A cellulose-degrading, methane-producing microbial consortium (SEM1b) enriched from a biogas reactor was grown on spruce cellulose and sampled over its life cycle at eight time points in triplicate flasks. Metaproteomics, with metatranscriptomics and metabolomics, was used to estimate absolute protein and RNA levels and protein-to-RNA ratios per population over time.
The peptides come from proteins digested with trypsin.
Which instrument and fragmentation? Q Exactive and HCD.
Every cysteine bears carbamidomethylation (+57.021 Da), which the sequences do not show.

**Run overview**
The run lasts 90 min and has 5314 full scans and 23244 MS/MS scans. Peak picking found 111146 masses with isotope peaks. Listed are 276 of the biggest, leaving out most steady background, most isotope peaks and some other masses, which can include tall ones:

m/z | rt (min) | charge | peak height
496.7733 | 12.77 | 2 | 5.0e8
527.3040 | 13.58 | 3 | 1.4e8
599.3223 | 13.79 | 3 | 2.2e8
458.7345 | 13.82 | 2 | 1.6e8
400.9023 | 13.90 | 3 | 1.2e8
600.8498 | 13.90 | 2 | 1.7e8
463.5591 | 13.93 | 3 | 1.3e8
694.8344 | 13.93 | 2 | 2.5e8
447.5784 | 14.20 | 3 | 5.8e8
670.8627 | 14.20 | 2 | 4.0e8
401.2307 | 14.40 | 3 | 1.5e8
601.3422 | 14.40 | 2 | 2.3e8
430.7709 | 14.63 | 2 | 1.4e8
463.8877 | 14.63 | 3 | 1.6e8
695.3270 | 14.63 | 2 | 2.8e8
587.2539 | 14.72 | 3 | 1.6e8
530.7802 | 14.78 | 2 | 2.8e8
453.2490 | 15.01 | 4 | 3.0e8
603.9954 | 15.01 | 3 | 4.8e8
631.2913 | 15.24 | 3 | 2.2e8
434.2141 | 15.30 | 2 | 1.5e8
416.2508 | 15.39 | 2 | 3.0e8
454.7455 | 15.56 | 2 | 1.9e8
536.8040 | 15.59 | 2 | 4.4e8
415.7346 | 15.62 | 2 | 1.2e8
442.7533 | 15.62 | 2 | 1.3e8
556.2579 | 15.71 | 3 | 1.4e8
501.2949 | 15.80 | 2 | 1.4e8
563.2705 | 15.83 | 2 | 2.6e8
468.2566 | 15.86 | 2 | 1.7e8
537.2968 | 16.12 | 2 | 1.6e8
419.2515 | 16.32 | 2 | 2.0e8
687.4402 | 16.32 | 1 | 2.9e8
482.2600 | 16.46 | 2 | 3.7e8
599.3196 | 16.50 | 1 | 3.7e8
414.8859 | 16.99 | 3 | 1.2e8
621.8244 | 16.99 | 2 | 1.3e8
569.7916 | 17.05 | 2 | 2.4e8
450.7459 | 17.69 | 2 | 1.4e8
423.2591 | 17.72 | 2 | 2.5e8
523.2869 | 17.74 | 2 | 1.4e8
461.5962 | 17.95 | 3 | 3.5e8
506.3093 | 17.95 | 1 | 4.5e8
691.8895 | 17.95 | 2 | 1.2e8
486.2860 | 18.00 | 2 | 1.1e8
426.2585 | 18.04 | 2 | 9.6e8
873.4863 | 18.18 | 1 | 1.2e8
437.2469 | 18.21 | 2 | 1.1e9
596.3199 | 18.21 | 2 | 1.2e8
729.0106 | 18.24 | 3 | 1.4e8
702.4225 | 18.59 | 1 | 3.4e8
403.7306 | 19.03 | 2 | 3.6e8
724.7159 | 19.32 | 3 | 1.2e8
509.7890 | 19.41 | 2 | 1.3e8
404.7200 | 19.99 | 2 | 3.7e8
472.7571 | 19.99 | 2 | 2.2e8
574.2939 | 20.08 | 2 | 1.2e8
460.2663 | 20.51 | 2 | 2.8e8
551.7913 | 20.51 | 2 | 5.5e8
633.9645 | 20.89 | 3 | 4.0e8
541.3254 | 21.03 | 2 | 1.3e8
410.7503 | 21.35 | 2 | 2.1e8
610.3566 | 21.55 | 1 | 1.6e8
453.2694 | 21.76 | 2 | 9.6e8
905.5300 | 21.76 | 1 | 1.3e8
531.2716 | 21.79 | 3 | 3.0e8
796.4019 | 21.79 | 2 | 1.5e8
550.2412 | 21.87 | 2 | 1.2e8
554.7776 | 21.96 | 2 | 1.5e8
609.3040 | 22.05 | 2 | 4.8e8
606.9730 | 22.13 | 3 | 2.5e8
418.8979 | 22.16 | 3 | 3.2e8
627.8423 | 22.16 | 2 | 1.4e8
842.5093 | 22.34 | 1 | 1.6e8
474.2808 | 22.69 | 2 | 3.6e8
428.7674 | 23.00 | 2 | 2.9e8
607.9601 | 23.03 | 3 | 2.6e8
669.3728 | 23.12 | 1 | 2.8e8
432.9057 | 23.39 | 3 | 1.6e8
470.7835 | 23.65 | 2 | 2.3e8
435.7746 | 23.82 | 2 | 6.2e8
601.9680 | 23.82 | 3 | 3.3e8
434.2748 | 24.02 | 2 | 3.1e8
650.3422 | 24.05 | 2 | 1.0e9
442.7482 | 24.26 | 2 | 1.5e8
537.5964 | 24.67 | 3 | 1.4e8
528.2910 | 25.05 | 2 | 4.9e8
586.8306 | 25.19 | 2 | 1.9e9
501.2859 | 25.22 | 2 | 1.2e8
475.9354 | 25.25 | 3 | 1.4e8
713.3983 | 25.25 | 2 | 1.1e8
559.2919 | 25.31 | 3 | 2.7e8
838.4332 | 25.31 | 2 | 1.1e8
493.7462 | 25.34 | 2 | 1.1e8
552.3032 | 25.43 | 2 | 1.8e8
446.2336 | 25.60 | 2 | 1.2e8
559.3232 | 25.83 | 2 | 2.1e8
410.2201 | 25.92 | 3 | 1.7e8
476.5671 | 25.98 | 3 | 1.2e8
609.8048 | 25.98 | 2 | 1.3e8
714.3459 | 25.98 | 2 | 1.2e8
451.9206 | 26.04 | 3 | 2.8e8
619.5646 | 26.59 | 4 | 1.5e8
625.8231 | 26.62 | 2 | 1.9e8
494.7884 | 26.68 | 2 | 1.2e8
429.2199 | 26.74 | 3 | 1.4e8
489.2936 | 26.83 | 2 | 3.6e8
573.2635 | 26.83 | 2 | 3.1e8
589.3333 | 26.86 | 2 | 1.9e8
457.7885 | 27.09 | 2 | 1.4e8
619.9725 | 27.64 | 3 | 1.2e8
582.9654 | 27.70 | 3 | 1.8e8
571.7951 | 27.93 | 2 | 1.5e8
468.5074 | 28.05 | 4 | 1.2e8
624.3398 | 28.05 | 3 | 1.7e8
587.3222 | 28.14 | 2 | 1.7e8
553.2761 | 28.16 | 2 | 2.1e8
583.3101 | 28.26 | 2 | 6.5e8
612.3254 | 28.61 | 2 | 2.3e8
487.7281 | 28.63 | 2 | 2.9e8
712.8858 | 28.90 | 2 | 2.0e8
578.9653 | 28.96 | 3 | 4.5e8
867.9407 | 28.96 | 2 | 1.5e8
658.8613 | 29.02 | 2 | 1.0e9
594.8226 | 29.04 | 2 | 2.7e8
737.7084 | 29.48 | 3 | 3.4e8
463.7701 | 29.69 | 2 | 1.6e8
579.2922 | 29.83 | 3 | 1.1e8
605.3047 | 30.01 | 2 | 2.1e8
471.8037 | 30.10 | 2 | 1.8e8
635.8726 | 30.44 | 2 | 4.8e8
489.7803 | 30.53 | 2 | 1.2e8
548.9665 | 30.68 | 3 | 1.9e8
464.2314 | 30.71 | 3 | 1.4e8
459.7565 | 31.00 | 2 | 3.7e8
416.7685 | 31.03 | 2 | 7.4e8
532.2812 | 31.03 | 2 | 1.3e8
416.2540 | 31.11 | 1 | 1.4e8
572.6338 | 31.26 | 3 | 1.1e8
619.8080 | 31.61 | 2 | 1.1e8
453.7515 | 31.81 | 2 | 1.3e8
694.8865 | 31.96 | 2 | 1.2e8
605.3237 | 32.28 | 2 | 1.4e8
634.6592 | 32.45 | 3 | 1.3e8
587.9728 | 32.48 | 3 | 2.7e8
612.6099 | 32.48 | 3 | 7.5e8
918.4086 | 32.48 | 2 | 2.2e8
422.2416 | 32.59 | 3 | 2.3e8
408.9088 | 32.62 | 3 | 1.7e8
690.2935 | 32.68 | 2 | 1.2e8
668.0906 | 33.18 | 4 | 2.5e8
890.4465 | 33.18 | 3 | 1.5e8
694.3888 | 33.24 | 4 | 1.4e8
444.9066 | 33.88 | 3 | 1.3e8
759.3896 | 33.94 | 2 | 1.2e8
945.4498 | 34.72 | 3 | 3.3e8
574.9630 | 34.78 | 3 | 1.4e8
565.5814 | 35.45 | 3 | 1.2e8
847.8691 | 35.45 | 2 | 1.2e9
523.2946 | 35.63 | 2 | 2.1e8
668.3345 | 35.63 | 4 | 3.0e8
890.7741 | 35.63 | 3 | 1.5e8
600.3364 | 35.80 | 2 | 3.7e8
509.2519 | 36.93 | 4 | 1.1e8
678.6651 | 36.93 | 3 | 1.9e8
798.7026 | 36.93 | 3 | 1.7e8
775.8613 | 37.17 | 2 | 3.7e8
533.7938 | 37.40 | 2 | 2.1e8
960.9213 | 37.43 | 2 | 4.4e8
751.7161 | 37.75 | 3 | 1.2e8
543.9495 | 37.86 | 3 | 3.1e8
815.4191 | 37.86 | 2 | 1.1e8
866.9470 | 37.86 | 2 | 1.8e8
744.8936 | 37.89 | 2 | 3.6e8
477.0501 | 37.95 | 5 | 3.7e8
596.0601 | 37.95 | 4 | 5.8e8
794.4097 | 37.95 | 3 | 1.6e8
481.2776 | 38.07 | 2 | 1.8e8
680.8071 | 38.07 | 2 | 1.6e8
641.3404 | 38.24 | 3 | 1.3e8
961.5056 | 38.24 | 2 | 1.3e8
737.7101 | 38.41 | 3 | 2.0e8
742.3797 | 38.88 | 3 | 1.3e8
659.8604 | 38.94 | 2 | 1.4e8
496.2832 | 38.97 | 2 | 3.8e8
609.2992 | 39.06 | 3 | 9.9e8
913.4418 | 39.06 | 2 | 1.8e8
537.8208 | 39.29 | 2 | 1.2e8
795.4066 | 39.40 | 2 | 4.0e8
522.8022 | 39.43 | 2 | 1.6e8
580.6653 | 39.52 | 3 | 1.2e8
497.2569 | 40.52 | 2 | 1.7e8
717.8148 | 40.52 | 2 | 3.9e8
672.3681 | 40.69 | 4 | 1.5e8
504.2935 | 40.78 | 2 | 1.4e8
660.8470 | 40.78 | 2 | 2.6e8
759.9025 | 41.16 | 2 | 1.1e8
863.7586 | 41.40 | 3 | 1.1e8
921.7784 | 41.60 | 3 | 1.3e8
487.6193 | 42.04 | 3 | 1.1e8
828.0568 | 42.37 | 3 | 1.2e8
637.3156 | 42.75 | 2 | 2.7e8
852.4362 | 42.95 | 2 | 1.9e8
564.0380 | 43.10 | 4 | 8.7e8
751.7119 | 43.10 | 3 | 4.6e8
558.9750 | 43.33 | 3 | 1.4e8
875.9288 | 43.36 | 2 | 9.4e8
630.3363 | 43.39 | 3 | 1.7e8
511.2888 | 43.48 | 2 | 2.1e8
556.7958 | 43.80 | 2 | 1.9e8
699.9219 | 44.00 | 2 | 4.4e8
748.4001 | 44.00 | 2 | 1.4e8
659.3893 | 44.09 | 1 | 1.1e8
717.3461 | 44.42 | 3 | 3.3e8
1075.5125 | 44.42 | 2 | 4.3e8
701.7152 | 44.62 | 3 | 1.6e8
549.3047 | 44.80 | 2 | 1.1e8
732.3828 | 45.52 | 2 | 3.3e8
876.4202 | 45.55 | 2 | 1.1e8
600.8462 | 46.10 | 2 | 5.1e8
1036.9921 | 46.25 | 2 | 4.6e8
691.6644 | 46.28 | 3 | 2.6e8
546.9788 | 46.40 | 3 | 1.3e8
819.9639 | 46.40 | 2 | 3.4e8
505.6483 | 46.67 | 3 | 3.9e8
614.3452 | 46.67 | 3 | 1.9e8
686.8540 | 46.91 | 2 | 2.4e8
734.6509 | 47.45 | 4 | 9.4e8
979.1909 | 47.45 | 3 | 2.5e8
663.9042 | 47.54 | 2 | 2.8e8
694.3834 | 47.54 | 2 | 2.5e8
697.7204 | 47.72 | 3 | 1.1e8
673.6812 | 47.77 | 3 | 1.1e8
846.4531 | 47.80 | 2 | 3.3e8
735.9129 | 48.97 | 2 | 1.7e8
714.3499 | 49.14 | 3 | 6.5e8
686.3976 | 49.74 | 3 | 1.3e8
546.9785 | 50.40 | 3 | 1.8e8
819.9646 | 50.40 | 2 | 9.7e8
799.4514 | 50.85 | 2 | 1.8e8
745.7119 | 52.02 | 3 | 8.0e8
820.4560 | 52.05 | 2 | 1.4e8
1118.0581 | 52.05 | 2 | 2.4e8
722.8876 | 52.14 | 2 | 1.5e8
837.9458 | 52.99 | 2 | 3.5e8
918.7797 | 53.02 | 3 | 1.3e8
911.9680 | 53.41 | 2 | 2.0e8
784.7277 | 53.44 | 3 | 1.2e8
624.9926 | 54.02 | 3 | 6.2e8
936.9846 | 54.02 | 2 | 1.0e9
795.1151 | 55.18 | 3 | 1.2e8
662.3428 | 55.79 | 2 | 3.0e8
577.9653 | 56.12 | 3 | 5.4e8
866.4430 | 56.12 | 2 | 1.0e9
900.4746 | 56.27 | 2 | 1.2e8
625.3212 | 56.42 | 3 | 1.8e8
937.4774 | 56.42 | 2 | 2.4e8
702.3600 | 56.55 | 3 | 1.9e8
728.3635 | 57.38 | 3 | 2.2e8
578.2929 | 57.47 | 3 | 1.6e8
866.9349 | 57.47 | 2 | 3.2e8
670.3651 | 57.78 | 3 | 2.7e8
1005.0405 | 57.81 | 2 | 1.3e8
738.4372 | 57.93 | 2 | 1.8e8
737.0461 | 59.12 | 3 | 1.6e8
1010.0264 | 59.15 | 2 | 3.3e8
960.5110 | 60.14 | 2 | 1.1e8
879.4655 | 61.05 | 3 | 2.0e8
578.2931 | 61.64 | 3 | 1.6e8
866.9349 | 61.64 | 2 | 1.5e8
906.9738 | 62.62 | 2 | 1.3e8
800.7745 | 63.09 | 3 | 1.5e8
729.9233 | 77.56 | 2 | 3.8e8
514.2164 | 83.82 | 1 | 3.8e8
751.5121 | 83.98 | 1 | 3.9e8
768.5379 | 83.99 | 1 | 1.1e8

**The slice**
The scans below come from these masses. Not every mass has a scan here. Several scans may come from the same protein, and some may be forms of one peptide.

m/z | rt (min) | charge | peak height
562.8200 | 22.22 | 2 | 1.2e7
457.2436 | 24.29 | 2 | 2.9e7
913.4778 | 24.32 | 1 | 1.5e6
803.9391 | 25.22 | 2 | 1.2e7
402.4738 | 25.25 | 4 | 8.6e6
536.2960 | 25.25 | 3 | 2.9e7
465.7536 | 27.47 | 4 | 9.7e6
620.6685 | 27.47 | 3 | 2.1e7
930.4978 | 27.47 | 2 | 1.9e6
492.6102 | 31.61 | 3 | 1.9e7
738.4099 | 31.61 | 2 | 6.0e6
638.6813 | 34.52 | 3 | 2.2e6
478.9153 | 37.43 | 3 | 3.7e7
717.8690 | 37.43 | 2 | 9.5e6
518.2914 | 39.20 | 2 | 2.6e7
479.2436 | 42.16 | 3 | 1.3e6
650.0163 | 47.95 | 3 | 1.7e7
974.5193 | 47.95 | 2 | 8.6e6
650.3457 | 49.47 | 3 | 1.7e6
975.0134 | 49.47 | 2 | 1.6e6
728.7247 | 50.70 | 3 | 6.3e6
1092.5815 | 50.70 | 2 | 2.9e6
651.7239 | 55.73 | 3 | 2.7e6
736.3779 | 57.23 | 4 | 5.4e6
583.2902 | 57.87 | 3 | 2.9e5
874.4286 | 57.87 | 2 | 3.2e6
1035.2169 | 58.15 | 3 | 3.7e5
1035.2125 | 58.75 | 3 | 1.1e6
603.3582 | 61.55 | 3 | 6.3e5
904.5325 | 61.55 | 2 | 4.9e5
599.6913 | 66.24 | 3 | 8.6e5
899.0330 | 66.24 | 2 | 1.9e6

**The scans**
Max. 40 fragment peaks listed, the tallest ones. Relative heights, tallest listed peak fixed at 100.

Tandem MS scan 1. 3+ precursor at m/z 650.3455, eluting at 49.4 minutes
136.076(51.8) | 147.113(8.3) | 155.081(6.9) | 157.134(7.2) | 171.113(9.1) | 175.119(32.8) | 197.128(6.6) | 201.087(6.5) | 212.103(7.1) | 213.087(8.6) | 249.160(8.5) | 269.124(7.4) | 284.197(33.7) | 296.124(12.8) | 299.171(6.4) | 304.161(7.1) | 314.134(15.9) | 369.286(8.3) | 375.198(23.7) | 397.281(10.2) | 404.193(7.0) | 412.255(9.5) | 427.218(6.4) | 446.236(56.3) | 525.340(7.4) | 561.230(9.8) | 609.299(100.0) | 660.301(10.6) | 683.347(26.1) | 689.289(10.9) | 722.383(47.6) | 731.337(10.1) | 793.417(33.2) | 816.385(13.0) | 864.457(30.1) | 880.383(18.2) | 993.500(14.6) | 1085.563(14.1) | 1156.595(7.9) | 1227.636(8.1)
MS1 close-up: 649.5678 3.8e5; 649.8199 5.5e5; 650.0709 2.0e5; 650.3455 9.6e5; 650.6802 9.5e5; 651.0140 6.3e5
Candidate: LGIIGAGPGGYEAALYAAQ[Deamidated]R
Conf.: almost certain
Protein: Dihydrolipoyl dehydrogenase (lpdA, B5Y9P9, Coprothermobacter proteolyticus)
Assignments:
  175.119 y1
  304.161 y2
  375.198 y3
  446.236 y4
  609.299 y5
  722.383 y6
  793.417 y7
  864.457 y8
  993.500 y9
  171.113 b2
  284.197 b3
  397.281 b4
  525.340 b6
  1085.563 b12
  1156.595 b13
  1227.636 b14
  369.286 a4
  155.081 int(GP)
  201.087 int(EA)
  212.103 int(GPG)
  269.124 int(GPGG)
  299.171 int(IGAG)
  136.076 imm Y

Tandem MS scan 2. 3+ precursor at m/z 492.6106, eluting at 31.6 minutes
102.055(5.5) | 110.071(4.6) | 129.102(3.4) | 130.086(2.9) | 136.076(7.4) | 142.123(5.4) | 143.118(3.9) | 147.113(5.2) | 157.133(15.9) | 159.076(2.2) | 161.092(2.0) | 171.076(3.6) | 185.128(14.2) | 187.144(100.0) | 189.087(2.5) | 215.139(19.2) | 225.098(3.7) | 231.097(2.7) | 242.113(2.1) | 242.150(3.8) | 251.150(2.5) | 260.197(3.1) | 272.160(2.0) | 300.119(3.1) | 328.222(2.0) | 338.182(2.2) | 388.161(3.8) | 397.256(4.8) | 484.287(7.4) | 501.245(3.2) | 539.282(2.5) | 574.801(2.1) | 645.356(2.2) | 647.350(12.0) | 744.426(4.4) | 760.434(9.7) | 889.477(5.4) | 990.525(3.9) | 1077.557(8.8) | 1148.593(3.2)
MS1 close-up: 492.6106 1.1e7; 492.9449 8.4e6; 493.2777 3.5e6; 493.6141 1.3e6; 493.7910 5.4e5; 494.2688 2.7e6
Candidate: TILASTELYSHIK
Conf.: almost certain
Protein: Dihydrolipoyl dehydrogenase (lpdA, B5Y9P9, Coprothermobacter proteolyticus)
Assignments:
  147.113 y1
  260.197 y2
  397.256 y3
  484.287 y4
  647.350 y5
  760.434 y6
  889.477 y7
  990.525 y8
  1077.557 y9
  539.282 y9^2
  1148.593 y10
  574.801 y10^2
  215.139 b2
  328.222 b3
  129.102 y1-H2O
  130.086 y1-NH3
  187.144 a2
  157.133 int(LA-CO)
  159.076 int(AS)
  161.092 int(ST-CO)
  171.076 int(ST-H2O)
  185.128 int(LA)
  189.087 int(ST)
  225.098 int(SH)
  231.097 int(TE)
  251.150 int(HI)
  272.160 int(LAS)
  338.182 int(SHI)
  388.161 int(YSH)
  501.245 int(LYSH)
  102.055 imm E
  110.071 imm H
  136.076 imm Y

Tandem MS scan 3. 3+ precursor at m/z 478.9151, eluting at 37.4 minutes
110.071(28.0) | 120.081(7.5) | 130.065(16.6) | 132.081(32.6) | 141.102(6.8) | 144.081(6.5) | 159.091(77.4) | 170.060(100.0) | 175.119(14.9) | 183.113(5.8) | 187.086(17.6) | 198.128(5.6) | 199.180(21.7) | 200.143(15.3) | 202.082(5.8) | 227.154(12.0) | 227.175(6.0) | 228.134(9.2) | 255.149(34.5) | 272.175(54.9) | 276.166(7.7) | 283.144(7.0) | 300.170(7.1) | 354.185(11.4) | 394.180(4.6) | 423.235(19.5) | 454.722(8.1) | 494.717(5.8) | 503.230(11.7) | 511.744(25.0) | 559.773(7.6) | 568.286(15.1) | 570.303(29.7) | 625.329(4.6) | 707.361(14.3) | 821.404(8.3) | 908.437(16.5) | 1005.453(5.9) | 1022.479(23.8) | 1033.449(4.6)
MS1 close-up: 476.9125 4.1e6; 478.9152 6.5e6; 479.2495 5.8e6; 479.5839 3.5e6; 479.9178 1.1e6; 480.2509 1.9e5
Candidate: WIINSNHFFTR
Conf.: almost certain
Protein: Dihydrolipoyl dehydrogenase (lpdA, B5Y9P9, Coprothermobacter proteolyticus)
Assignments:
  175.119 y1
  276.166 y2
  423.235 y3
  570.303 y4
  707.361 y5
  354.185 y5^2
  821.404 y6
  908.437 y7
  454.722 y7^2
  1022.479 y8
  511.744 y8^2
  568.286 y9^2
  300.170 b2
  1005.453 y8-NH3
  503.230 y8-NH3^2
  559.773 y9-NH3^2
  272.175 a2
  199.180 int(II-CO)
  202.082 int(NS)
  227.175 int(II)
  228.134 int(IN)
  110.071 imm H
  120.081 imm F
  159.091 imm W

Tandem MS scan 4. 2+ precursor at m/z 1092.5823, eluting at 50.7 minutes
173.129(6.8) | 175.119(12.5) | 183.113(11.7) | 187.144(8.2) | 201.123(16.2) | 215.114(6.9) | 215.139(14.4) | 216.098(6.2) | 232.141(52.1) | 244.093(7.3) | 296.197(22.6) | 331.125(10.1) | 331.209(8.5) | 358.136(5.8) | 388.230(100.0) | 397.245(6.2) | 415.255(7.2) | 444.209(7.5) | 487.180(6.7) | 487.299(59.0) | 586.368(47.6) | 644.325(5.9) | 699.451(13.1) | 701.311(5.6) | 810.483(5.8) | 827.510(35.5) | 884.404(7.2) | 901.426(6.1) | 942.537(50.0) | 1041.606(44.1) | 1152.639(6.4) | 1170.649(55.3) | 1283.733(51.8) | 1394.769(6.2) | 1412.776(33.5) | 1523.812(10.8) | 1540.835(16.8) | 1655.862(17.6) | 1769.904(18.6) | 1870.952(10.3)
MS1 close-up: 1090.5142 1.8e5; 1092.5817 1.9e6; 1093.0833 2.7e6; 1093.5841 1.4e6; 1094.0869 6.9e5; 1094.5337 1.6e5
Candidate: VTLTNDQELEVDQIVVGVGR
Conf.: almost certain
Protein: Dihydrolipoyl dehydrogenase (lpdA, B5Y9P9, Coprothermobacter proteolyticus)
Assignments:
  175.119 y1
  232.141 y2
  331.209 y3
  388.230 y4
  487.299 y5
  586.368 y6
  699.451 y7
  827.510 y8
  942.537 y9
  1041.606 y10
  1170.649 y11
  1283.733 y12
  1412.776 y13
  1540.835 y14
  1655.862 y15
  1769.904 y16
  1870.952 y17
  201.123 b2
  415.255 b4
  644.325 b6
  901.426 b8
  215.114 y2-NH3
  810.483 y8-NH3
  1152.639 y11-H2O
  1394.769 y13-H2O
  1523.812 y14-NH3
  183.113 b2-H2O
  296.197 b3-H2O
  397.245 b4-H2O
  884.404 b8-NH3
  173.129 a2
  187.144 int(TL-CO)
  215.139 int(TL)
  216.098 int(TN)
  244.093 int(DQ)
  331.125 int(TND)
  358.136 int(NDQ)
  444.209 int(LTND)
  487.180 int(NDQE)

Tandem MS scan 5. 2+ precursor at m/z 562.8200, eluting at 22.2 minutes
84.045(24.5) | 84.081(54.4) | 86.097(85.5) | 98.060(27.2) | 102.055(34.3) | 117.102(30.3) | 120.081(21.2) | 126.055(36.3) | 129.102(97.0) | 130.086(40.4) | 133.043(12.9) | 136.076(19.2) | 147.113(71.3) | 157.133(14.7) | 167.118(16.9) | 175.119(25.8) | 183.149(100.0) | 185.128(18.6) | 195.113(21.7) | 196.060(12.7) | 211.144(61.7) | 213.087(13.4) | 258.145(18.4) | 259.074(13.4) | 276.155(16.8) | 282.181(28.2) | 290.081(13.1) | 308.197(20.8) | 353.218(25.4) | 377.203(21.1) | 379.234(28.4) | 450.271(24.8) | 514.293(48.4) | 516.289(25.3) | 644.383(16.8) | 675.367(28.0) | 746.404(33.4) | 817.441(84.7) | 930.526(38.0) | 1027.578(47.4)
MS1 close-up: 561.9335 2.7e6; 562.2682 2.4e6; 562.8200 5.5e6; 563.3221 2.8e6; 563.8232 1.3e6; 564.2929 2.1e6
Candidate: PPLAAIGQTEK
Conf.: almost certain
Protein: Dihydrolipoyl dehydrogenase (lpdA, B5Y9P9, Coprothermobacter proteolyticus)
Assignments:
  147.113 y1
  276.155 y2
  377.203 y3
  675.367 y6
  746.404 y7
  817.441 y8
  930.526 y9
  1027.578 y10
  514.293 y10^2
  195.113 b2
  308.197 b3
  379.234 b4
  450.271 b5
  129.102 y1-H2O
  130.086 y1-NH3
  258.145 y2-H2O
  167.118 a2
  157.133 int(LA-CO)
  183.149 int(PL-CO)
  185.128 int(LA)
  211.144 int(PL)
  282.181 int(PLA)
  353.218 int(PLAA)
  84.045 imm E-H2O
  84.081 imm K-NH3
  86.097 imm L/I
  102.055 imm E

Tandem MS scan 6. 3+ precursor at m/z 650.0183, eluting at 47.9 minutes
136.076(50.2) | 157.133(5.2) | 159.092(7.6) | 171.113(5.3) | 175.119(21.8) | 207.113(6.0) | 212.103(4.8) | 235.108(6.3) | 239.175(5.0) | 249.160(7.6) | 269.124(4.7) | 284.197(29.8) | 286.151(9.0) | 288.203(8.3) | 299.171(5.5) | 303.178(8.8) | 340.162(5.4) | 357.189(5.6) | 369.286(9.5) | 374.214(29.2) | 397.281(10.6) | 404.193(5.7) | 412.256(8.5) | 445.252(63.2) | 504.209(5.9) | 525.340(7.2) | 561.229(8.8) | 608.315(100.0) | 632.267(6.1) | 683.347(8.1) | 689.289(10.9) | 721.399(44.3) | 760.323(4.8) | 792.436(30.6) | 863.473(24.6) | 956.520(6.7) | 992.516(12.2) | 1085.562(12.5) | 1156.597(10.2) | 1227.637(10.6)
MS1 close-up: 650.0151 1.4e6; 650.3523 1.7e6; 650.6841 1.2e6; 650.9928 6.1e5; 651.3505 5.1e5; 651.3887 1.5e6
Compared with scan 1, this peptide measures about 0.98 Da lighter. Recurring here: that scan's b2, b3, b4, b6, b12, b13, b14 and y1. Moved by the same mass: that scan's y2 to 303.178, y3 to 374.214, y4 to 445.252, y5 to 608.315, y6 to 721.399.
Candidate: LGIIGAGPGGYEAALYAAQR
Conf.: almost certain
Protein: Dihydrolipoyl dehydrogenase (lpdA, B5Y9P9, Coprothermobacter proteolyticus)
Assignments:
  175.119 y1
  303.178 y2
  374.214 y3
  445.252 y4
  608.315 y5
  721.399 y6
  792.436 y7
  863.473 y8
  992.516 y9
  171.113 b2
  284.197 b3
  397.281 b4
  525.340 b6
  956.520 b11
  1085.562 b12
  1156.597 b13
  1227.637 b14
  286.151 y2-NH3
  357.189 y3-NH3
  369.286 a4
  207.113 int(YA-CO)
  212.103 int(GPG)
  235.108 int(YA)
  269.124 int(GPGG)
  299.171 int(IGAG)
  504.209 int(PGGYE)
  136.076 imm Y

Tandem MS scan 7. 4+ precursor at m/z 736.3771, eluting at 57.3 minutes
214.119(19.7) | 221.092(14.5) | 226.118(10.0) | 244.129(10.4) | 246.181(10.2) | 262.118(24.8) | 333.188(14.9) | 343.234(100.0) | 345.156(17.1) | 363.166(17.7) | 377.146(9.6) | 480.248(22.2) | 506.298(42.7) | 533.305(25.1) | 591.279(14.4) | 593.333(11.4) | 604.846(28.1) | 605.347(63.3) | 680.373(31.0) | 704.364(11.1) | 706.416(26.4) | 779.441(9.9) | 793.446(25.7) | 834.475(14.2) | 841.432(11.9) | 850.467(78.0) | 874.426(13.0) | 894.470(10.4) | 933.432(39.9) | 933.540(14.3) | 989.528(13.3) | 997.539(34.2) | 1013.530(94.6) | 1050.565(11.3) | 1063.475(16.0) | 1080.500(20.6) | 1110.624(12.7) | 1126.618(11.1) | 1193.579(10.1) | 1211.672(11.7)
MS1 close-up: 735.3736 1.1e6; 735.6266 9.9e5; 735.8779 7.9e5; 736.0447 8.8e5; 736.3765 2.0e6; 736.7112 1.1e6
Candidate: unassigned

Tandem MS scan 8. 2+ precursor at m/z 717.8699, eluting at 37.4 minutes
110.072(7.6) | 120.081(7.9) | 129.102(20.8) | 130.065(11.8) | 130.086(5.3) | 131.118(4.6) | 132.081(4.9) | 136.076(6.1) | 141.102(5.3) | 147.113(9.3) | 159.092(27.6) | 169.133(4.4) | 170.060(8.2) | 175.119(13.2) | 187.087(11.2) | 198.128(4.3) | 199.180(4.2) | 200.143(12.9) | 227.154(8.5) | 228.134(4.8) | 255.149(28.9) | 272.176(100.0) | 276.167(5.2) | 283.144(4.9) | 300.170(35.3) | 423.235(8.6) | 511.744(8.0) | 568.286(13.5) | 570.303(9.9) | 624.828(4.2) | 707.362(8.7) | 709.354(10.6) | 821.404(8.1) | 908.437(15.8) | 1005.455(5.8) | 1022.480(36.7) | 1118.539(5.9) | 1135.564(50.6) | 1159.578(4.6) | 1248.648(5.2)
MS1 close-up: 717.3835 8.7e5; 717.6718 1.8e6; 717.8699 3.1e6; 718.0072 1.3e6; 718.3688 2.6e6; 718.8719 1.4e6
The same neutral mass as scan 3, in a different charge state and at about the same time. Recurring here: scan 3's y3, y4, y5, y6, y7, y8, y8^2 and y9^2.
Candidate: WIINSNHFFTR
Conf.: almost certain
Protein: Dihydrolipoyl dehydrogenase (lpdA, B5Y9P9, Coprothermobacter proteolyticus)
Assignments:
  175.119 y1
  276.167 y2
  423.235 y3
  570.303 y4
  707.362 y5
  821.404 y6
  908.437 y7
  1022.480 y8
  511.744 y8^2
  1135.564 y9
  568.286 y9^2
  1248.648 y10
  624.828 y10^2
  300.170 b2
  1159.578 b9
  1005.455 y8-NH3
  1118.539 y9-NH3
  272.176 a2
  709.354 parent-NH3^2
  228.134 int(IN)
  110.072 imm H
  120.081 imm F
  159.092 imm W

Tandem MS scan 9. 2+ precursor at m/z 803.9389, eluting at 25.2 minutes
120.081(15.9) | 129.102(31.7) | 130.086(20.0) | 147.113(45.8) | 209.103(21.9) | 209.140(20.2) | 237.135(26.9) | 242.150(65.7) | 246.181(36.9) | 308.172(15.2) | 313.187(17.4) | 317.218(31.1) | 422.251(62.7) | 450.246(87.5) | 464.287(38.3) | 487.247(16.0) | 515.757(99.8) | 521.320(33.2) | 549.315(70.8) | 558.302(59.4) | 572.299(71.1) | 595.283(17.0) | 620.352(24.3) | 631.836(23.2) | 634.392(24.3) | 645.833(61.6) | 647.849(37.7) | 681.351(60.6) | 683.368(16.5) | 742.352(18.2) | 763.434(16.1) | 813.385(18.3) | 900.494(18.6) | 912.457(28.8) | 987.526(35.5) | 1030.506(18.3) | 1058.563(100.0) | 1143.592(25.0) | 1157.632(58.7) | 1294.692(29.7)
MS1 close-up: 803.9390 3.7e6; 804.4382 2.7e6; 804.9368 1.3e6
Candidate: GALAHVASHEGIFAVK
Conf.: almost certain
Protein: Dihydrolipoyl dehydrogenase (lpdA, B5Y9P9, Coprothermobacter proteolyticus)
Assignments:
  147.113 y1
  246.181 y2
  317.218 y3
  464.287 y4
  634.392 y6
  763.434 y7
  900.494 y8
  987.526 y9
  1058.563 y10
  1157.632 y11
  1294.692 y12
  647.849 y12^2
  683.368 y13^2
  242.150 b3
  313.187 b4
  450.246 b5
  549.315 b6
  620.352 b7
  487.247 b10^2
  1030.506 b11
  515.757 b11^2
  1143.592 b12
  572.299 b12^2
  645.833 b13^2
  681.351 b14^2
  129.102 y1-H2O
  130.086 y1-NH3
  422.251 a5
  521.320 a6
  209.103 int(AH)
  209.140 int(HV-CO)
  237.135 int(HV)
  308.172 int(AHV)
  120.081 imm F

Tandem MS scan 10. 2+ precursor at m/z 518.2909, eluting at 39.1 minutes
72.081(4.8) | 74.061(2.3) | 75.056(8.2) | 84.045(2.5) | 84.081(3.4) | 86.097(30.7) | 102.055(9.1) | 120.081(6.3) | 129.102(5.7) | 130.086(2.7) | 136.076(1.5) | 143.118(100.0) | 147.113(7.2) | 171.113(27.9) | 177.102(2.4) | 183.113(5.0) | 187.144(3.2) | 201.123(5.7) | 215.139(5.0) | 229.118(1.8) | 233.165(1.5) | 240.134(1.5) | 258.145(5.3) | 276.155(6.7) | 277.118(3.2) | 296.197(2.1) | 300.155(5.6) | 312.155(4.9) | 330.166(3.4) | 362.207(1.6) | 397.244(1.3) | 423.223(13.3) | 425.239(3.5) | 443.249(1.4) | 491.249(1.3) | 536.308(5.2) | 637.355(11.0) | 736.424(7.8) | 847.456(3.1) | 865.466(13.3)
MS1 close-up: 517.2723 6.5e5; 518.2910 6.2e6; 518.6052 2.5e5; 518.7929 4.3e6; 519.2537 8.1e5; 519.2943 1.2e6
Candidate: not identified

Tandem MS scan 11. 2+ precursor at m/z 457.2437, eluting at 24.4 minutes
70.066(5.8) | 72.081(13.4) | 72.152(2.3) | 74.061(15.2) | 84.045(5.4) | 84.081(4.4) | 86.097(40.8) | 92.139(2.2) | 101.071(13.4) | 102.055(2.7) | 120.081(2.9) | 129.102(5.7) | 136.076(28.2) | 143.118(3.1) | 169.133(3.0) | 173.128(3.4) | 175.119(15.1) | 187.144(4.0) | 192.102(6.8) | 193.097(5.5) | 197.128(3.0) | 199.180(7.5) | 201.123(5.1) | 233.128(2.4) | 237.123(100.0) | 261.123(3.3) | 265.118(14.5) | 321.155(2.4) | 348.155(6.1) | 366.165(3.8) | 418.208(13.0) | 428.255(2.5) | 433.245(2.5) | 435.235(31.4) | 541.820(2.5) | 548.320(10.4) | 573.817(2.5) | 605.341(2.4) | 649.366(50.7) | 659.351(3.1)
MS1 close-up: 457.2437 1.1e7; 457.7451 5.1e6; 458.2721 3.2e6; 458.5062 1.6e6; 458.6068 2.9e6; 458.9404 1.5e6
Candidate: TYTLPYR
Conf.: highly likely
Protein: Dihydrolipoyl dehydrogenase (lpdA, B5Y9P9, Coprothermobacter proteolyticus)
Assignments:
  175.119 y1
  435.235 y3
  548.320 y4
  649.366 y5
  265.118 b2
  366.165 b3
  321.155 y2-NH3
  418.208 y3-NH3
  348.155 b3-H2O
  74.061 a1
  237.123 a2
  233.128 int(PY-CO)
  261.123 int(PY)
  70.066 imm P
  86.097 imm L/I
  136.076 imm Y

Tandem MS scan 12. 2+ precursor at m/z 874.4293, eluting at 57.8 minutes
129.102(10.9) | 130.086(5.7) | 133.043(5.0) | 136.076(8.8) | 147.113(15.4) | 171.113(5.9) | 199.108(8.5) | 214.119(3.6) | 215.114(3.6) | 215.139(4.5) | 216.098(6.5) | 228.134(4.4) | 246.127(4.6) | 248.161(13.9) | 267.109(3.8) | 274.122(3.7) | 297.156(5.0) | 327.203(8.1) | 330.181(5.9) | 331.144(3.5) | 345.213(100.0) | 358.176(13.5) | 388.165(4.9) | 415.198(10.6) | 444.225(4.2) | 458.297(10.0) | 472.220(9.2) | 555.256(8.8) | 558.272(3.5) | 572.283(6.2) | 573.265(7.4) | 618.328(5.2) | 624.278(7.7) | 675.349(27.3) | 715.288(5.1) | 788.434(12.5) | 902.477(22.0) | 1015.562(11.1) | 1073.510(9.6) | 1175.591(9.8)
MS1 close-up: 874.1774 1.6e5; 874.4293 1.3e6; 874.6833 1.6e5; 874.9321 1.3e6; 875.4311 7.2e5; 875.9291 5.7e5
Candidate: [Gln->pyro-Glu]-QFVGGTCLNLGCIPTK
Conf.: almost certain
Protein: Dihydrolipoyl dehydrogenase (lpdA, B5Y9P9, Coprothermobacter proteolyticus)
Assignments:
  147.113 y1
  248.161 y2
  345.213 y3
  458.297 y4
  618.328 y5
  675.349 y6
  788.434 y7
  902.477 y8
  1015.562 y9
  1175.591 y10
  358.176 b3
  415.198 b4
  472.220 b5
  573.265 b6
  1073.510 b10
  129.102 y1-H2O
  130.086 y1-NH3
  327.203 y3-H2O
  555.256 b6-H2O
  715.288 b7-H2O
  330.181 a3
  444.225 a5
  171.113 int(LG)
  199.108 int(PT)
  214.119 int(VGG)
  216.098 int(GGT)
  228.134 int(LN)
  246.127 int(CL-CO)
  274.122 int(CL)
  331.144 int(LGC)
  388.165 int(CLN)
  133.043 imm C(cam)

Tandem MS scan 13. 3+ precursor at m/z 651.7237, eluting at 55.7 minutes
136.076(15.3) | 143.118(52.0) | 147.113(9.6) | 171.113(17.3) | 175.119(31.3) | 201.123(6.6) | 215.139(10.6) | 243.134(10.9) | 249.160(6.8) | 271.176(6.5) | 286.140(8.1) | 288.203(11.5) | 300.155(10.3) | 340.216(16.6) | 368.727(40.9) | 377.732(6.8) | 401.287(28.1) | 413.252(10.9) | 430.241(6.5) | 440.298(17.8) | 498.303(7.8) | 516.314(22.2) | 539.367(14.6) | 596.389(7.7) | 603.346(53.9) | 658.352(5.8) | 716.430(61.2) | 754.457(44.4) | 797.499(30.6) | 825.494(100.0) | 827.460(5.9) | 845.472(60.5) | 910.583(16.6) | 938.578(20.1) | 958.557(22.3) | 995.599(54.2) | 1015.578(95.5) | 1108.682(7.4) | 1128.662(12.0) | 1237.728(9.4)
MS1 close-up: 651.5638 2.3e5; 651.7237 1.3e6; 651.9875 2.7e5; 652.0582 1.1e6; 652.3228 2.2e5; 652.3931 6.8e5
Candidate: RALVVGTGAIGLELSDILR
Conf.: almost certain
Protein: Dihydrolipoyl dehydrogenase (lpdA, B5Y9P9, Coprothermobacter proteolyticus)
Assignments:
  175.119 y1
  288.203 y2
  401.287 y3
  516.314 y4
  603.346 y5
  716.430 y6
  845.472 y7
  958.557 y8
  1015.578 y9
  1128.662 y10
  440.298 b4
  539.367 b5
  596.389 b6
  754.457 b8
  377.732 b8^2
  825.494 b9
  413.252 b9^2
  938.578 b10
  995.599 b11
  498.303 b11^2
  1108.682 b12
  1237.728 b13
  271.176 y2-NH3
  827.460 y7-H2O
  340.216 b7-H2O^2
  368.727 b8-H2O^2
  797.499 a9
  910.583 a10
  143.118 int(IG-CO)
  171.113 int(IG)
  201.123 int(LS)
  215.139 int(LE-CO)
  243.134 int(LE)
  300.155 int(GLE)

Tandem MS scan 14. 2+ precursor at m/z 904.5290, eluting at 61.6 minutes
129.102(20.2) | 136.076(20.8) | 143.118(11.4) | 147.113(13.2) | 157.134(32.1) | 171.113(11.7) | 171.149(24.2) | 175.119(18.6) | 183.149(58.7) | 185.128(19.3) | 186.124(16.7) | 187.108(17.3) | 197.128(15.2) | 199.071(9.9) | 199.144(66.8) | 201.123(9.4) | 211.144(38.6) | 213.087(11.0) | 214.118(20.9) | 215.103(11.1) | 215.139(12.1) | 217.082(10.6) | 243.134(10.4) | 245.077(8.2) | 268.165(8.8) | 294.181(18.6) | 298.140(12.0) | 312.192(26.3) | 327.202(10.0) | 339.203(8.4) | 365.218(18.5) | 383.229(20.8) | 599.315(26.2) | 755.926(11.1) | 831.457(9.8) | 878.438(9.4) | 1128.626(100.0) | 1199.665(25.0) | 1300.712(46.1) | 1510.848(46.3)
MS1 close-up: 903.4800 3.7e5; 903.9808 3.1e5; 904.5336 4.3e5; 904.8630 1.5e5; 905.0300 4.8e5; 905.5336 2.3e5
Candidate: VVVPITAPSIIETLAER
Conf.: highly likely
Protein: Nucleotidyl transferase (Cthe_1961, A3DGV0, Acetivibrio thermocellus)
Assignments:
  175.119 y1
  831.457 y7
  1128.626 y10
  1199.665 y11
  1300.712 y12
  1510.848 y14
  755.926 y14^2
  199.144 b2
  171.149 a2
  294.181 int(PIT-H2O)
  312.192 int(PIT)
  383.229 int(PITA)

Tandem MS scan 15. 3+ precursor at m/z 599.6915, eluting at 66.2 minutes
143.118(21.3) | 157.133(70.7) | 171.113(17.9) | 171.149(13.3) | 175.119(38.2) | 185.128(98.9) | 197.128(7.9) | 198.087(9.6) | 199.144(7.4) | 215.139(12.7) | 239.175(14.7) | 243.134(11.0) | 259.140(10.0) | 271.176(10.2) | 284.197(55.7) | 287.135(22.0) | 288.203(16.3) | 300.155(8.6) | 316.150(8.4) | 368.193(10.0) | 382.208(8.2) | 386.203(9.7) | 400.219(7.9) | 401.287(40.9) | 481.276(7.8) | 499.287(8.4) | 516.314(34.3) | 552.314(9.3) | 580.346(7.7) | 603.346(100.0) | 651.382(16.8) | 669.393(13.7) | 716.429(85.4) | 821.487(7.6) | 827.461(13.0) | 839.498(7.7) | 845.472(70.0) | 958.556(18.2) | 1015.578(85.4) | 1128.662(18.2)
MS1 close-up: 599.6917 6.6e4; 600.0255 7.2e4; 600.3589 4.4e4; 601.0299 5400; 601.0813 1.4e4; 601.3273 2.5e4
Compared with scan 13, the neutral mass is about 156.10 Da lighter. Shared peaks include that scan's y3, y4, y5, y6, y7, y8, y9 and y10. Moved by the same mass: that scan's b4 to 284.197 (b3 here), b9 to 669.393 (b8 here), b11 to 839.498 (b10 here).
Candidate: ALVVGTGAIGLELSDILR
Conf.: almost certain
Protein: Dihydrolipoyl dehydrogenase (lpdA, B5Y9P9, Coprothermobacter proteolyticus)
Assignments:
  175.119 y1
  288.203 y2
  401.287 y3
  516.314 y4
  603.346 y5
  716.429 y6
  845.472 y7
  958.556 y8
  1015.578 y9
  1128.662 y10
  185.128 b2
  284.197 b3
  669.393 b8
  839.498 b10
  271.176 y2-NH3
  499.287 y4-NH3
  827.461 y7-H2O
  580.346 b7-H2O
  651.382 b8-H2O
  821.487 b10-H2O
  157.133 a2
  143.118 int(IG-CO)
  171.113 int(IG)
  171.149 int(VV-CO)
  199.144 int(VV)
  215.139 int(LE-CO)
  243.134 int(LE)
  287.135 int(GTGA)
  300.155 int(GLE)
  316.150 int(LSD)

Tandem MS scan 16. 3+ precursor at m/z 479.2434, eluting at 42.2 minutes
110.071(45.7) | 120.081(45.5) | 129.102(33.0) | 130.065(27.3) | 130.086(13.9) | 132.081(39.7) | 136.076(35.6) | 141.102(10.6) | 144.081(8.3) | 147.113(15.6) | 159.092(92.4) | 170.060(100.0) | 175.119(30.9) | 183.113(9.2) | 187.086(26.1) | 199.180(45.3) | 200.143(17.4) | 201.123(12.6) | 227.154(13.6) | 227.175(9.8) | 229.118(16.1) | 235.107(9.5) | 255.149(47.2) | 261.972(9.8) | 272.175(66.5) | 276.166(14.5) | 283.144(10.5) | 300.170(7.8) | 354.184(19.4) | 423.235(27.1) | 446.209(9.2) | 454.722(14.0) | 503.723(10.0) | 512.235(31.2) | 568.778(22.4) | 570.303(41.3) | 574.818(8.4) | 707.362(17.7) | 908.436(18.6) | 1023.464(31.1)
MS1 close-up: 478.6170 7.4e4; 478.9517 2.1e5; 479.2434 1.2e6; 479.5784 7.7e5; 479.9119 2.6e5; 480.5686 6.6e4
Compared with scan 8, the neutral mass is about 0.98 Da heavier. Shared peaks include scan 8's b2, y1, y2, y3, y4, y5 and y7. Moved by the same mass, divided by the ion's charge: that scan's y8 to 1023.464, y8^2 to 512.235, y9^2 to 568.778.
Candidate: WIIN[Deamidated]SNHFFTR
Conf.: almost certain
Protein: Dihydrolipoyl dehydrogenase (lpdA, B5Y9P9, Coprothermobacter proteolyticus)
Assignments:
  175.119 y1
  276.166 y2
  423.235 y3
  570.303 y4
  707.362 y5
  354.184 y5^2
  908.436 y7
  454.722 y7^2
  1023.464 y8
  512.235 y8^2
  568.778 y9^2
  300.170 b2
  446.209 y7-NH3^2
  503.723 y8-NH3^2
  272.175 a2
  199.180 int(II-CO)
  201.123 int(IN[Deamidated]-CO)
  227.175 int(II)
  229.118 int(IN[Deamidated])
  110.071 imm H
  120.081 imm F
  159.092 imm W

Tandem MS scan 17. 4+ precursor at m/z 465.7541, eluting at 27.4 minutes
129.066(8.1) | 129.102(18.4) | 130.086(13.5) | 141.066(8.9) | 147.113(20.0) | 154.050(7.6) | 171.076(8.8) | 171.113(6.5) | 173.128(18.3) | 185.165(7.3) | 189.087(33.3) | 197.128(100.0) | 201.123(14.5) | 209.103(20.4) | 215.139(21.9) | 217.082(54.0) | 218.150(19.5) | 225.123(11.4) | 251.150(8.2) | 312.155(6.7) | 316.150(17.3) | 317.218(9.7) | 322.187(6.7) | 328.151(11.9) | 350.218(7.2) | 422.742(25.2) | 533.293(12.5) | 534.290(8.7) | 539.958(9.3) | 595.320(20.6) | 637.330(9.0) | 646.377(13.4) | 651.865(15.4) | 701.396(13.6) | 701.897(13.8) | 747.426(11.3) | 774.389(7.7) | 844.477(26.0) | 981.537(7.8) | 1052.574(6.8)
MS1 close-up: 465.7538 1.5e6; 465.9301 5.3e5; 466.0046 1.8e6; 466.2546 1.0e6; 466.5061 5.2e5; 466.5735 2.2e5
Candidate: ELSEVIHAHPTLSEVAK
Conf.: almost certain
Protein: Dihydrolipoyl dehydrogenase (lpdA, B5Y9P9, Coprothermobacter proteolyticus)
Assignments:
  147.113 y1
  218.150 y2
  317.218 y3
  533.293 y5
  646.377 y6
  747.426 y7
  844.477 y8
  422.742 y8^2
  981.537 y9
  1052.574 y10
  595.320 y11^2
  651.865 y12^2
  701.396 y13^2
  539.958 y15^3
  129.102 y1-H2O
  130.086 y1-NH3
  201.123 y2-NH3
  225.123 b2-H2O
  312.155 b3-H2O
  215.139 a2
  171.113 int(VA)
  189.087 int(SE-CO)
  209.103 int(HA)
  217.082 int(SE)
  251.150 int(IH)
  316.150 int(SEV)
  322.187 int(IHA)
  350.218 int(VIH)
  701.897 y13^2 isotope

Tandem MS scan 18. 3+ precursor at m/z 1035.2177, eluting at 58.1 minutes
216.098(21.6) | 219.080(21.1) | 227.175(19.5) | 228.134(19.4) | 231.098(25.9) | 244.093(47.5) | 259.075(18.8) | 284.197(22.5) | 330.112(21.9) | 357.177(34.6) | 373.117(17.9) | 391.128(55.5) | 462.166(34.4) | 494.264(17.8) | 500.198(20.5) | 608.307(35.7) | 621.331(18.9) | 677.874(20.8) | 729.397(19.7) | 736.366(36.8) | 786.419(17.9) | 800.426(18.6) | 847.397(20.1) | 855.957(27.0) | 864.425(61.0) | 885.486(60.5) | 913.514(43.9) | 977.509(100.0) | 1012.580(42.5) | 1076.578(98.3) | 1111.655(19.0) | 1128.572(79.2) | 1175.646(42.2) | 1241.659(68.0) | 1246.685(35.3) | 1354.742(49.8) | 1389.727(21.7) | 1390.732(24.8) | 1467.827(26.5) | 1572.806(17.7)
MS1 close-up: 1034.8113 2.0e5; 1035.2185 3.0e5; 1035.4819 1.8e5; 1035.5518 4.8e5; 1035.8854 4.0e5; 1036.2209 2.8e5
Candidate: VRGVQMAGVGADLIIN[Deamidated]EMAVVLQQNM[Oxidation]TVK picked at isotope +2
Conf.: about even
Other candidates: VRGVQMAGVGADLIINEMAVVLQQNM[Oxidation]TVK picked at isotope +3 - less likely; VRGVQ[Deamidated]MAGVGADLIINEMAVVLQQNM[Oxidation]TVK picked at isotope +2 - less likely
A deamidated peptide is hard to tell from a heavier isotope of the unmodified one.
Protein: Dihydrolipoyl dehydrogenase (lpdA, B5Y9P9, Coprothermobacter proteolyticus)
Assignments for the first candidate:
  494.264 y4
  608.307 y5
  736.366 y6
  864.425 y7
  977.509 y8
  1076.578 y9
  1175.646 y10
  1246.685 y11
  800.426 y7-CH4SO
  847.397 y7-NH3
  913.514 y8-CH4SO
  1012.580 y9-CH4SO
  1111.655 y10-CH4SO
  228.134 int(AGV)
  244.093 int(GAD)
  357.177 int(GADL)

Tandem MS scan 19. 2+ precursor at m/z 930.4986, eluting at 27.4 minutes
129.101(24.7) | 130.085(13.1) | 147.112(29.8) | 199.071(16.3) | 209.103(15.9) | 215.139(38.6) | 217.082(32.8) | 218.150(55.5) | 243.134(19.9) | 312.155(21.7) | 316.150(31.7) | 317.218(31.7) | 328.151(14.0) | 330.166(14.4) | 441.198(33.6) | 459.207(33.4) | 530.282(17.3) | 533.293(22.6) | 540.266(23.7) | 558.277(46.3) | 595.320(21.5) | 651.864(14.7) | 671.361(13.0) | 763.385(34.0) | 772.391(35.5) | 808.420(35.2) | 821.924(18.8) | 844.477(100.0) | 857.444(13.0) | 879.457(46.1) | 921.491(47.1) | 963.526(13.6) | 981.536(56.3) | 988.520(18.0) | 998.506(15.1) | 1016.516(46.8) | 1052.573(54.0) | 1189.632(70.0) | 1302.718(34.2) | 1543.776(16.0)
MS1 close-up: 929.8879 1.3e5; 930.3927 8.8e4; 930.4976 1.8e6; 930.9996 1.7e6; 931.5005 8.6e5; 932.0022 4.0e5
Same neutral mass as scan 17, at another charge and at about the same time. The peaks in common include that scan's y2, y3, y5, y8, y9, y10, y11^2 and y12^2.
Candidate: ELSEVIHAHPTLSEVAK
Conf.: almost certain
Protein: Dihydrolipoyl dehydrogenase (lpdA, B5Y9P9, Coprothermobacter proteolyticus)
Assignments:
  147.112 y1
  218.150 y2
  317.218 y3
  533.293 y5
  844.477 y8
  981.536 y9
  1052.573 y10
  1189.632 y11
  595.320 y11^2
  1302.718 y12
  651.864 y12^2
  243.134 b2
  330.166 b3
  459.207 b4
  558.277 b5
  671.361 b6
  808.420 b7
  879.457 b8
  1016.516 b9
  1543.776 b14
  772.391 b14^2
  821.924 b15^2
  857.444 b16^2
  129.101 y1-H2O
  130.085 y1-NH3
  963.526 y9-H2O
  312.155 b3-H2O
  441.198 b4-H2O
  540.266 b5-H2O
  998.506 b9-H2O
  763.385 b14-H2O^2
  215.139 a2
  530.282 a5
  988.520 a9
  921.491 parent-H2O^2
  199.071 int(SE-H2O)
  209.103 int(HA)
  217.082 int(SE)
  316.150 int(SEV)

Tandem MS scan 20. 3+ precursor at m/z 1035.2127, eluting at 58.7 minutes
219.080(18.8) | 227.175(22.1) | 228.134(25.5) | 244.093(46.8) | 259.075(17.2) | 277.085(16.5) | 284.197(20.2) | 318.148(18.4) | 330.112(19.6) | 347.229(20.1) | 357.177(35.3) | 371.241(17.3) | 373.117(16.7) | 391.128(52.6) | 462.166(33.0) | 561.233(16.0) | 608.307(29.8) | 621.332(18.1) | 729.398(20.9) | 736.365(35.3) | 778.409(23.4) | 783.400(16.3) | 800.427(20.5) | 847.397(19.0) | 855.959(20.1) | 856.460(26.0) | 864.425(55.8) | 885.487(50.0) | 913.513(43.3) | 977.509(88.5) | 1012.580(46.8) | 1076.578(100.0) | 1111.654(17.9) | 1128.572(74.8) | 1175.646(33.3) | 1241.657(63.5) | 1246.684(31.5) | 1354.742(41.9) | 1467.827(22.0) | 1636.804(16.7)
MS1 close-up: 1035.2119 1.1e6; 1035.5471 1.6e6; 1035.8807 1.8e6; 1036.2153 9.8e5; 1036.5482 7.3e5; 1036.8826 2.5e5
Candidate: VRGVQMAGVGADLIIN[Deamidated]EMAVVLQQNM[Oxidation]TVK picked at isotope +2
Conf.: more likely than not
Other candidates: VRGVQ[Deamidated]MAGVGADLIINEMAVVLQQNM[Oxidation]TVK picked at isotope +2 - less likely; VRGVQMAGVGADLIINEMAVVLQQNM[Oxidation]TVK picked at isotope +3 - less likely
A deamidated peptide is hard to tell from a heavier isotope of the unmodified one.
Protein: Dihydrolipoyl dehydrogenase (lpdA, B5Y9P9, Coprothermobacter proteolyticus)
Assignments for the first candidate:
  347.229 y3
  608.307 y5
  736.365 y6
  864.425 y7
  977.509 y8
  1076.578 y9
  1175.646 y10
  1246.684 y11
  800.427 y7-CH4SO
  847.397 y7-NH3
  913.513 y8-CH4SO
  1012.580 y9-CH4SO
  1111.654 y10-CH4SO
  228.134 int(AGV)
  244.093 int(GAD)
  357.177 int(GADL)

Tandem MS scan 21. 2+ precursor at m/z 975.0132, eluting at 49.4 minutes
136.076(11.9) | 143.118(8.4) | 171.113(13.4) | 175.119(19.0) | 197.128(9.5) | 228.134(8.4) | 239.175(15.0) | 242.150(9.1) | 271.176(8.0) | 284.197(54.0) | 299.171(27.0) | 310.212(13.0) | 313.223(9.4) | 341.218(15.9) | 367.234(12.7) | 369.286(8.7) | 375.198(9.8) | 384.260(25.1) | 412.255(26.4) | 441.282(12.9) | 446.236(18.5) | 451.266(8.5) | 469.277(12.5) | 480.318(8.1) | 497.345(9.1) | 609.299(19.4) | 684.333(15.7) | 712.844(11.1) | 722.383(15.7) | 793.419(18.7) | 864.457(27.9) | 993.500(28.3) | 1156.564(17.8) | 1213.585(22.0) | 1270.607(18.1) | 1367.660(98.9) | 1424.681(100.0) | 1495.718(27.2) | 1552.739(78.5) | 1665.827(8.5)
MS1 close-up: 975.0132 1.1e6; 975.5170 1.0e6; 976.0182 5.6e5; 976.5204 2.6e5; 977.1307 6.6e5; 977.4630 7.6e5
Same neutral mass as scan 1, in a different charge state and at about the same time. Recurring here: scan 1's y1, y3, y4, y5, y6, y7, y8 and y9.
Candidate: LGIIGAGPGGYEAALYAAQ[Deamidated]R
Conf.: almost certain
Protein: Dihydrolipoyl dehydrogenase (lpdA, B5Y9P9, Coprothermobacter proteolyticus)
Assignments:
  175.119 y1
  375.198 y3
  446.236 y4
  609.299 y5
  722.383 y6
  793.419 y7
  864.457 y8
  993.500 y9
  1156.564 y10
  1213.585 y11
  1270.607 y12
  1367.660 y13
  684.333 y13^2
  1424.681 y14
  712.844 y14^2
  1495.718 y15
  1552.739 y16
  1665.827 y17
  171.113 b2
  284.197 b3
  143.118 a2
  242.150 int(IGA)
  299.171 int(IGAG)
  341.218 int(GIIG)
  136.076 imm Y

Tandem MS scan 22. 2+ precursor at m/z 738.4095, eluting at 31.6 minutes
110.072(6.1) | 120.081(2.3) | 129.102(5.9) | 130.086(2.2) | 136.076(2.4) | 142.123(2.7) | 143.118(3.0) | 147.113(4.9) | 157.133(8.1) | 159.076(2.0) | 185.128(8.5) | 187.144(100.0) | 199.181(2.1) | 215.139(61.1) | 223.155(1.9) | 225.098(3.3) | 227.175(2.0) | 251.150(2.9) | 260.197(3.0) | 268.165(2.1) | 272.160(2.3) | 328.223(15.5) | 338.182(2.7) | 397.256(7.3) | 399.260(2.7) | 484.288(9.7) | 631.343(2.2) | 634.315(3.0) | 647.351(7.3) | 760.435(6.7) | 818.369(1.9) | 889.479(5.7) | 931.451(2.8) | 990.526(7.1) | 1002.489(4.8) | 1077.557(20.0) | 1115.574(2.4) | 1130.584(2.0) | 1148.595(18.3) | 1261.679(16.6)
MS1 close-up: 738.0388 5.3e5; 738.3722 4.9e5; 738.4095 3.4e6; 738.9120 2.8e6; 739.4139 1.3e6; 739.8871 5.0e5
Same neutral mass as scan 2, at another charge and at about the same time. Shared peaks include that scan's y3, y4, y5, y6, y7, y8, y9 and y10.
Candidate: TILASTELYSHIK
Conf.: almost certain
Protein: Dihydrolipoyl dehydrogenase (lpdA, B5Y9P9, Coprothermobacter proteolyticus)
Assignments:
  147.113 y1
  260.197 y2
  397.256 y3
  484.288 y4
  647.351 y5
  760.435 y6
  889.479 y7
  990.526 y8
  1077.557 y9
  1148.595 y10
  1261.679 y11
  631.343 y11^2
  215.139 b2
  328.223 b3
  399.260 b4
  129.102 y1-H2O
  130.086 y1-NH3
  1130.584 y10-H2O
  187.144 a2
  157.133 int(LA-CO)
  159.076 int(AS)
  185.128 int(LA)
  199.181 int(IL-CO)
  223.155 int(HI-CO)
  225.098 int(SH)
  227.175 int(IL)
  251.150 int(HI)
  272.160 int(LAS)
  338.182 int(SHI)
  110.072 imm H
  136.076 imm Y

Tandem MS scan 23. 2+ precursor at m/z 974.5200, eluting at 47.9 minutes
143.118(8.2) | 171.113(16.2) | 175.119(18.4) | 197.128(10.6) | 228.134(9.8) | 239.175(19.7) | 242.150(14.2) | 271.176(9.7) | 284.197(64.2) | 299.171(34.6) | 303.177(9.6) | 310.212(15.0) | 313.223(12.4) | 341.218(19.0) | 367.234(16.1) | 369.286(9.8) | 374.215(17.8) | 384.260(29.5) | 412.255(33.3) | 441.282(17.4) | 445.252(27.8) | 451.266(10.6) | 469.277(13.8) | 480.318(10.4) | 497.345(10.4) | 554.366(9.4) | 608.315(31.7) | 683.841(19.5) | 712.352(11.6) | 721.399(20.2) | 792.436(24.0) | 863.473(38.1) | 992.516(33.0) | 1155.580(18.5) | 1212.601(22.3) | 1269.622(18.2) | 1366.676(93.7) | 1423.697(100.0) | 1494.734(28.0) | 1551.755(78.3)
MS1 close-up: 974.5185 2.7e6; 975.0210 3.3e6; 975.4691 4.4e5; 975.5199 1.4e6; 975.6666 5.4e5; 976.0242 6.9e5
Same neutral mass as scan 6, in a different charge state and at about the same time. The peaks in common include that scan's y2, y3, y4, y5, y6, y7, y8 and y9.
Candidate: LGIIGAGPGGYEAALYAAQR
Conf.: almost certain
Protein: Dihydrolipoyl dehydrogenase (lpdA, B5Y9P9, Coprothermobacter proteolyticus)
Assignments:
  175.119 y1
  303.177 y2
  374.215 y3
  445.252 y4
  608.315 y5
  721.399 y6
  792.436 y7
  863.473 y8
  992.516 y9
  1155.580 y10
  1212.601 y11
  1269.622 y12
  1366.676 y13
  683.841 y13^2
  1423.697 y14
  712.352 y14^2
  1494.734 y15
  1551.755 y16
  171.113 b2
  284.197 b3
  143.118 a2
  242.150 int(IGA)
  299.171 int(IGAG)
  341.218 int(GIIG)

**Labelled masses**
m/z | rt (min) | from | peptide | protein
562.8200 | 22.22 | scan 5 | PPLAAIGQTEK | lpdA
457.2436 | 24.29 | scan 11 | TYTLPYR | lpdA
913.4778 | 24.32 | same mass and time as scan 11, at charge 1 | TYTLPYR | lpdA
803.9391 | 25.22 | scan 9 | GALAHVASHEGIFAVK | lpdA
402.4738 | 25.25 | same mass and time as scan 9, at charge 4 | GALAHVASHEGIFAVK | lpdA
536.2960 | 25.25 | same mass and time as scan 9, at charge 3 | GALAHVASHEGIFAVK | lpdA
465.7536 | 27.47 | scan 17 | ELSEVIHAHPTLSEVAK | lpdA
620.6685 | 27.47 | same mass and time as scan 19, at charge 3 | ELSEVIHAHPTLSEVAK | lpdA
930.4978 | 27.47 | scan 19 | ELSEVIHAHPTLSEVAK | lpdA
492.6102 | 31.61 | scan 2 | TILASTELYSHIK | lpdA
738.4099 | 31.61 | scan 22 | TILASTELYSHIK | lpdA
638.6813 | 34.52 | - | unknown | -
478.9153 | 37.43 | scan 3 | WIINSNHFFTR | lpdA
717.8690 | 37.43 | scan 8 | WIINSNHFFTR | lpdA
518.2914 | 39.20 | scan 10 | unknown | -
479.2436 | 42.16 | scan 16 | WIIN[Deamidated]SNHFFTR | lpdA
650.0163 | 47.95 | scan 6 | LGIIGAGPGGYEAALYAAQR | lpdA
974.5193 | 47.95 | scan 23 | LGIIGAGPGGYEAALYAAQR | lpdA
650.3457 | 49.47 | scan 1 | LGIIGAGPGGYEAALYAAQ[Deamidated]R | lpdA
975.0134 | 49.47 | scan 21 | LGIIGAGPGGYEAALYAAQ[Deamidated]R | lpdA
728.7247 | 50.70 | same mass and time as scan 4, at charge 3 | VTLTNDQELEVDQIVVGVGR | lpdA
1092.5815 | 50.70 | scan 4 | VTLTNDQELEVDQIVVGVGR | lpdA
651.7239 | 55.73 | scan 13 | RALVVGTGAIGLELSDILR | lpdA
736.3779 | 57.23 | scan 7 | unknown | -
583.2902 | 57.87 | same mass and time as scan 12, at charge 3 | [Gln->pyro-Glu]-QFVGGTCLNLGCIPTK | lpdA
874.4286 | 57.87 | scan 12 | [Gln->pyro-Glu]-QFVGGTCLNLGCIPTK | lpdA
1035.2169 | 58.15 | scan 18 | VRGVQMAGVGADLIIN[Deamidated]EMAVVLQQNM[Oxidation]TVK picked at isotope +2 (uncertain) | lpdA
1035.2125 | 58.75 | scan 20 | VRGVQMAGVGADLIIN[Deamidated]EMAVVLQQNM[Oxidation]TVK picked at isotope +2 (uncertain) | lpdA
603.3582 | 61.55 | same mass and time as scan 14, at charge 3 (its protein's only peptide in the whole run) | VVVPITAPSIIETLAER | Nucleotidyl transferase (A3DGV0) (rests on one peptide)
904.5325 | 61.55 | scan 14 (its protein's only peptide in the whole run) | VVVPITAPSIIETLAER | Nucleotidyl transferase (A3DGV0) (rests on one peptide)
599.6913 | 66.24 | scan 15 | ALVVGTGAIGLELSDILR | lpdA
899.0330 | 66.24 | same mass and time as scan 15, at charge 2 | ALVVGTGAIGLELSDILR | lpdA

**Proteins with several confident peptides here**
- Scans 1, 2, 3, 4, 5, 6, 8, 9, 11, 12, 13, 15, 16, 17, 18, 19, 20, 21, 22 and 23: 12 peptides of Dihydrolipoyl dehydrogenase (lpdA, B5Y9P9, Coprothermobacter proteolyticus). These scans cover residues 3-22, 32-60, 150-160, 166-184, 240-259, 305-320, 342-352, 363-369 and 395-440 of its 454 residues.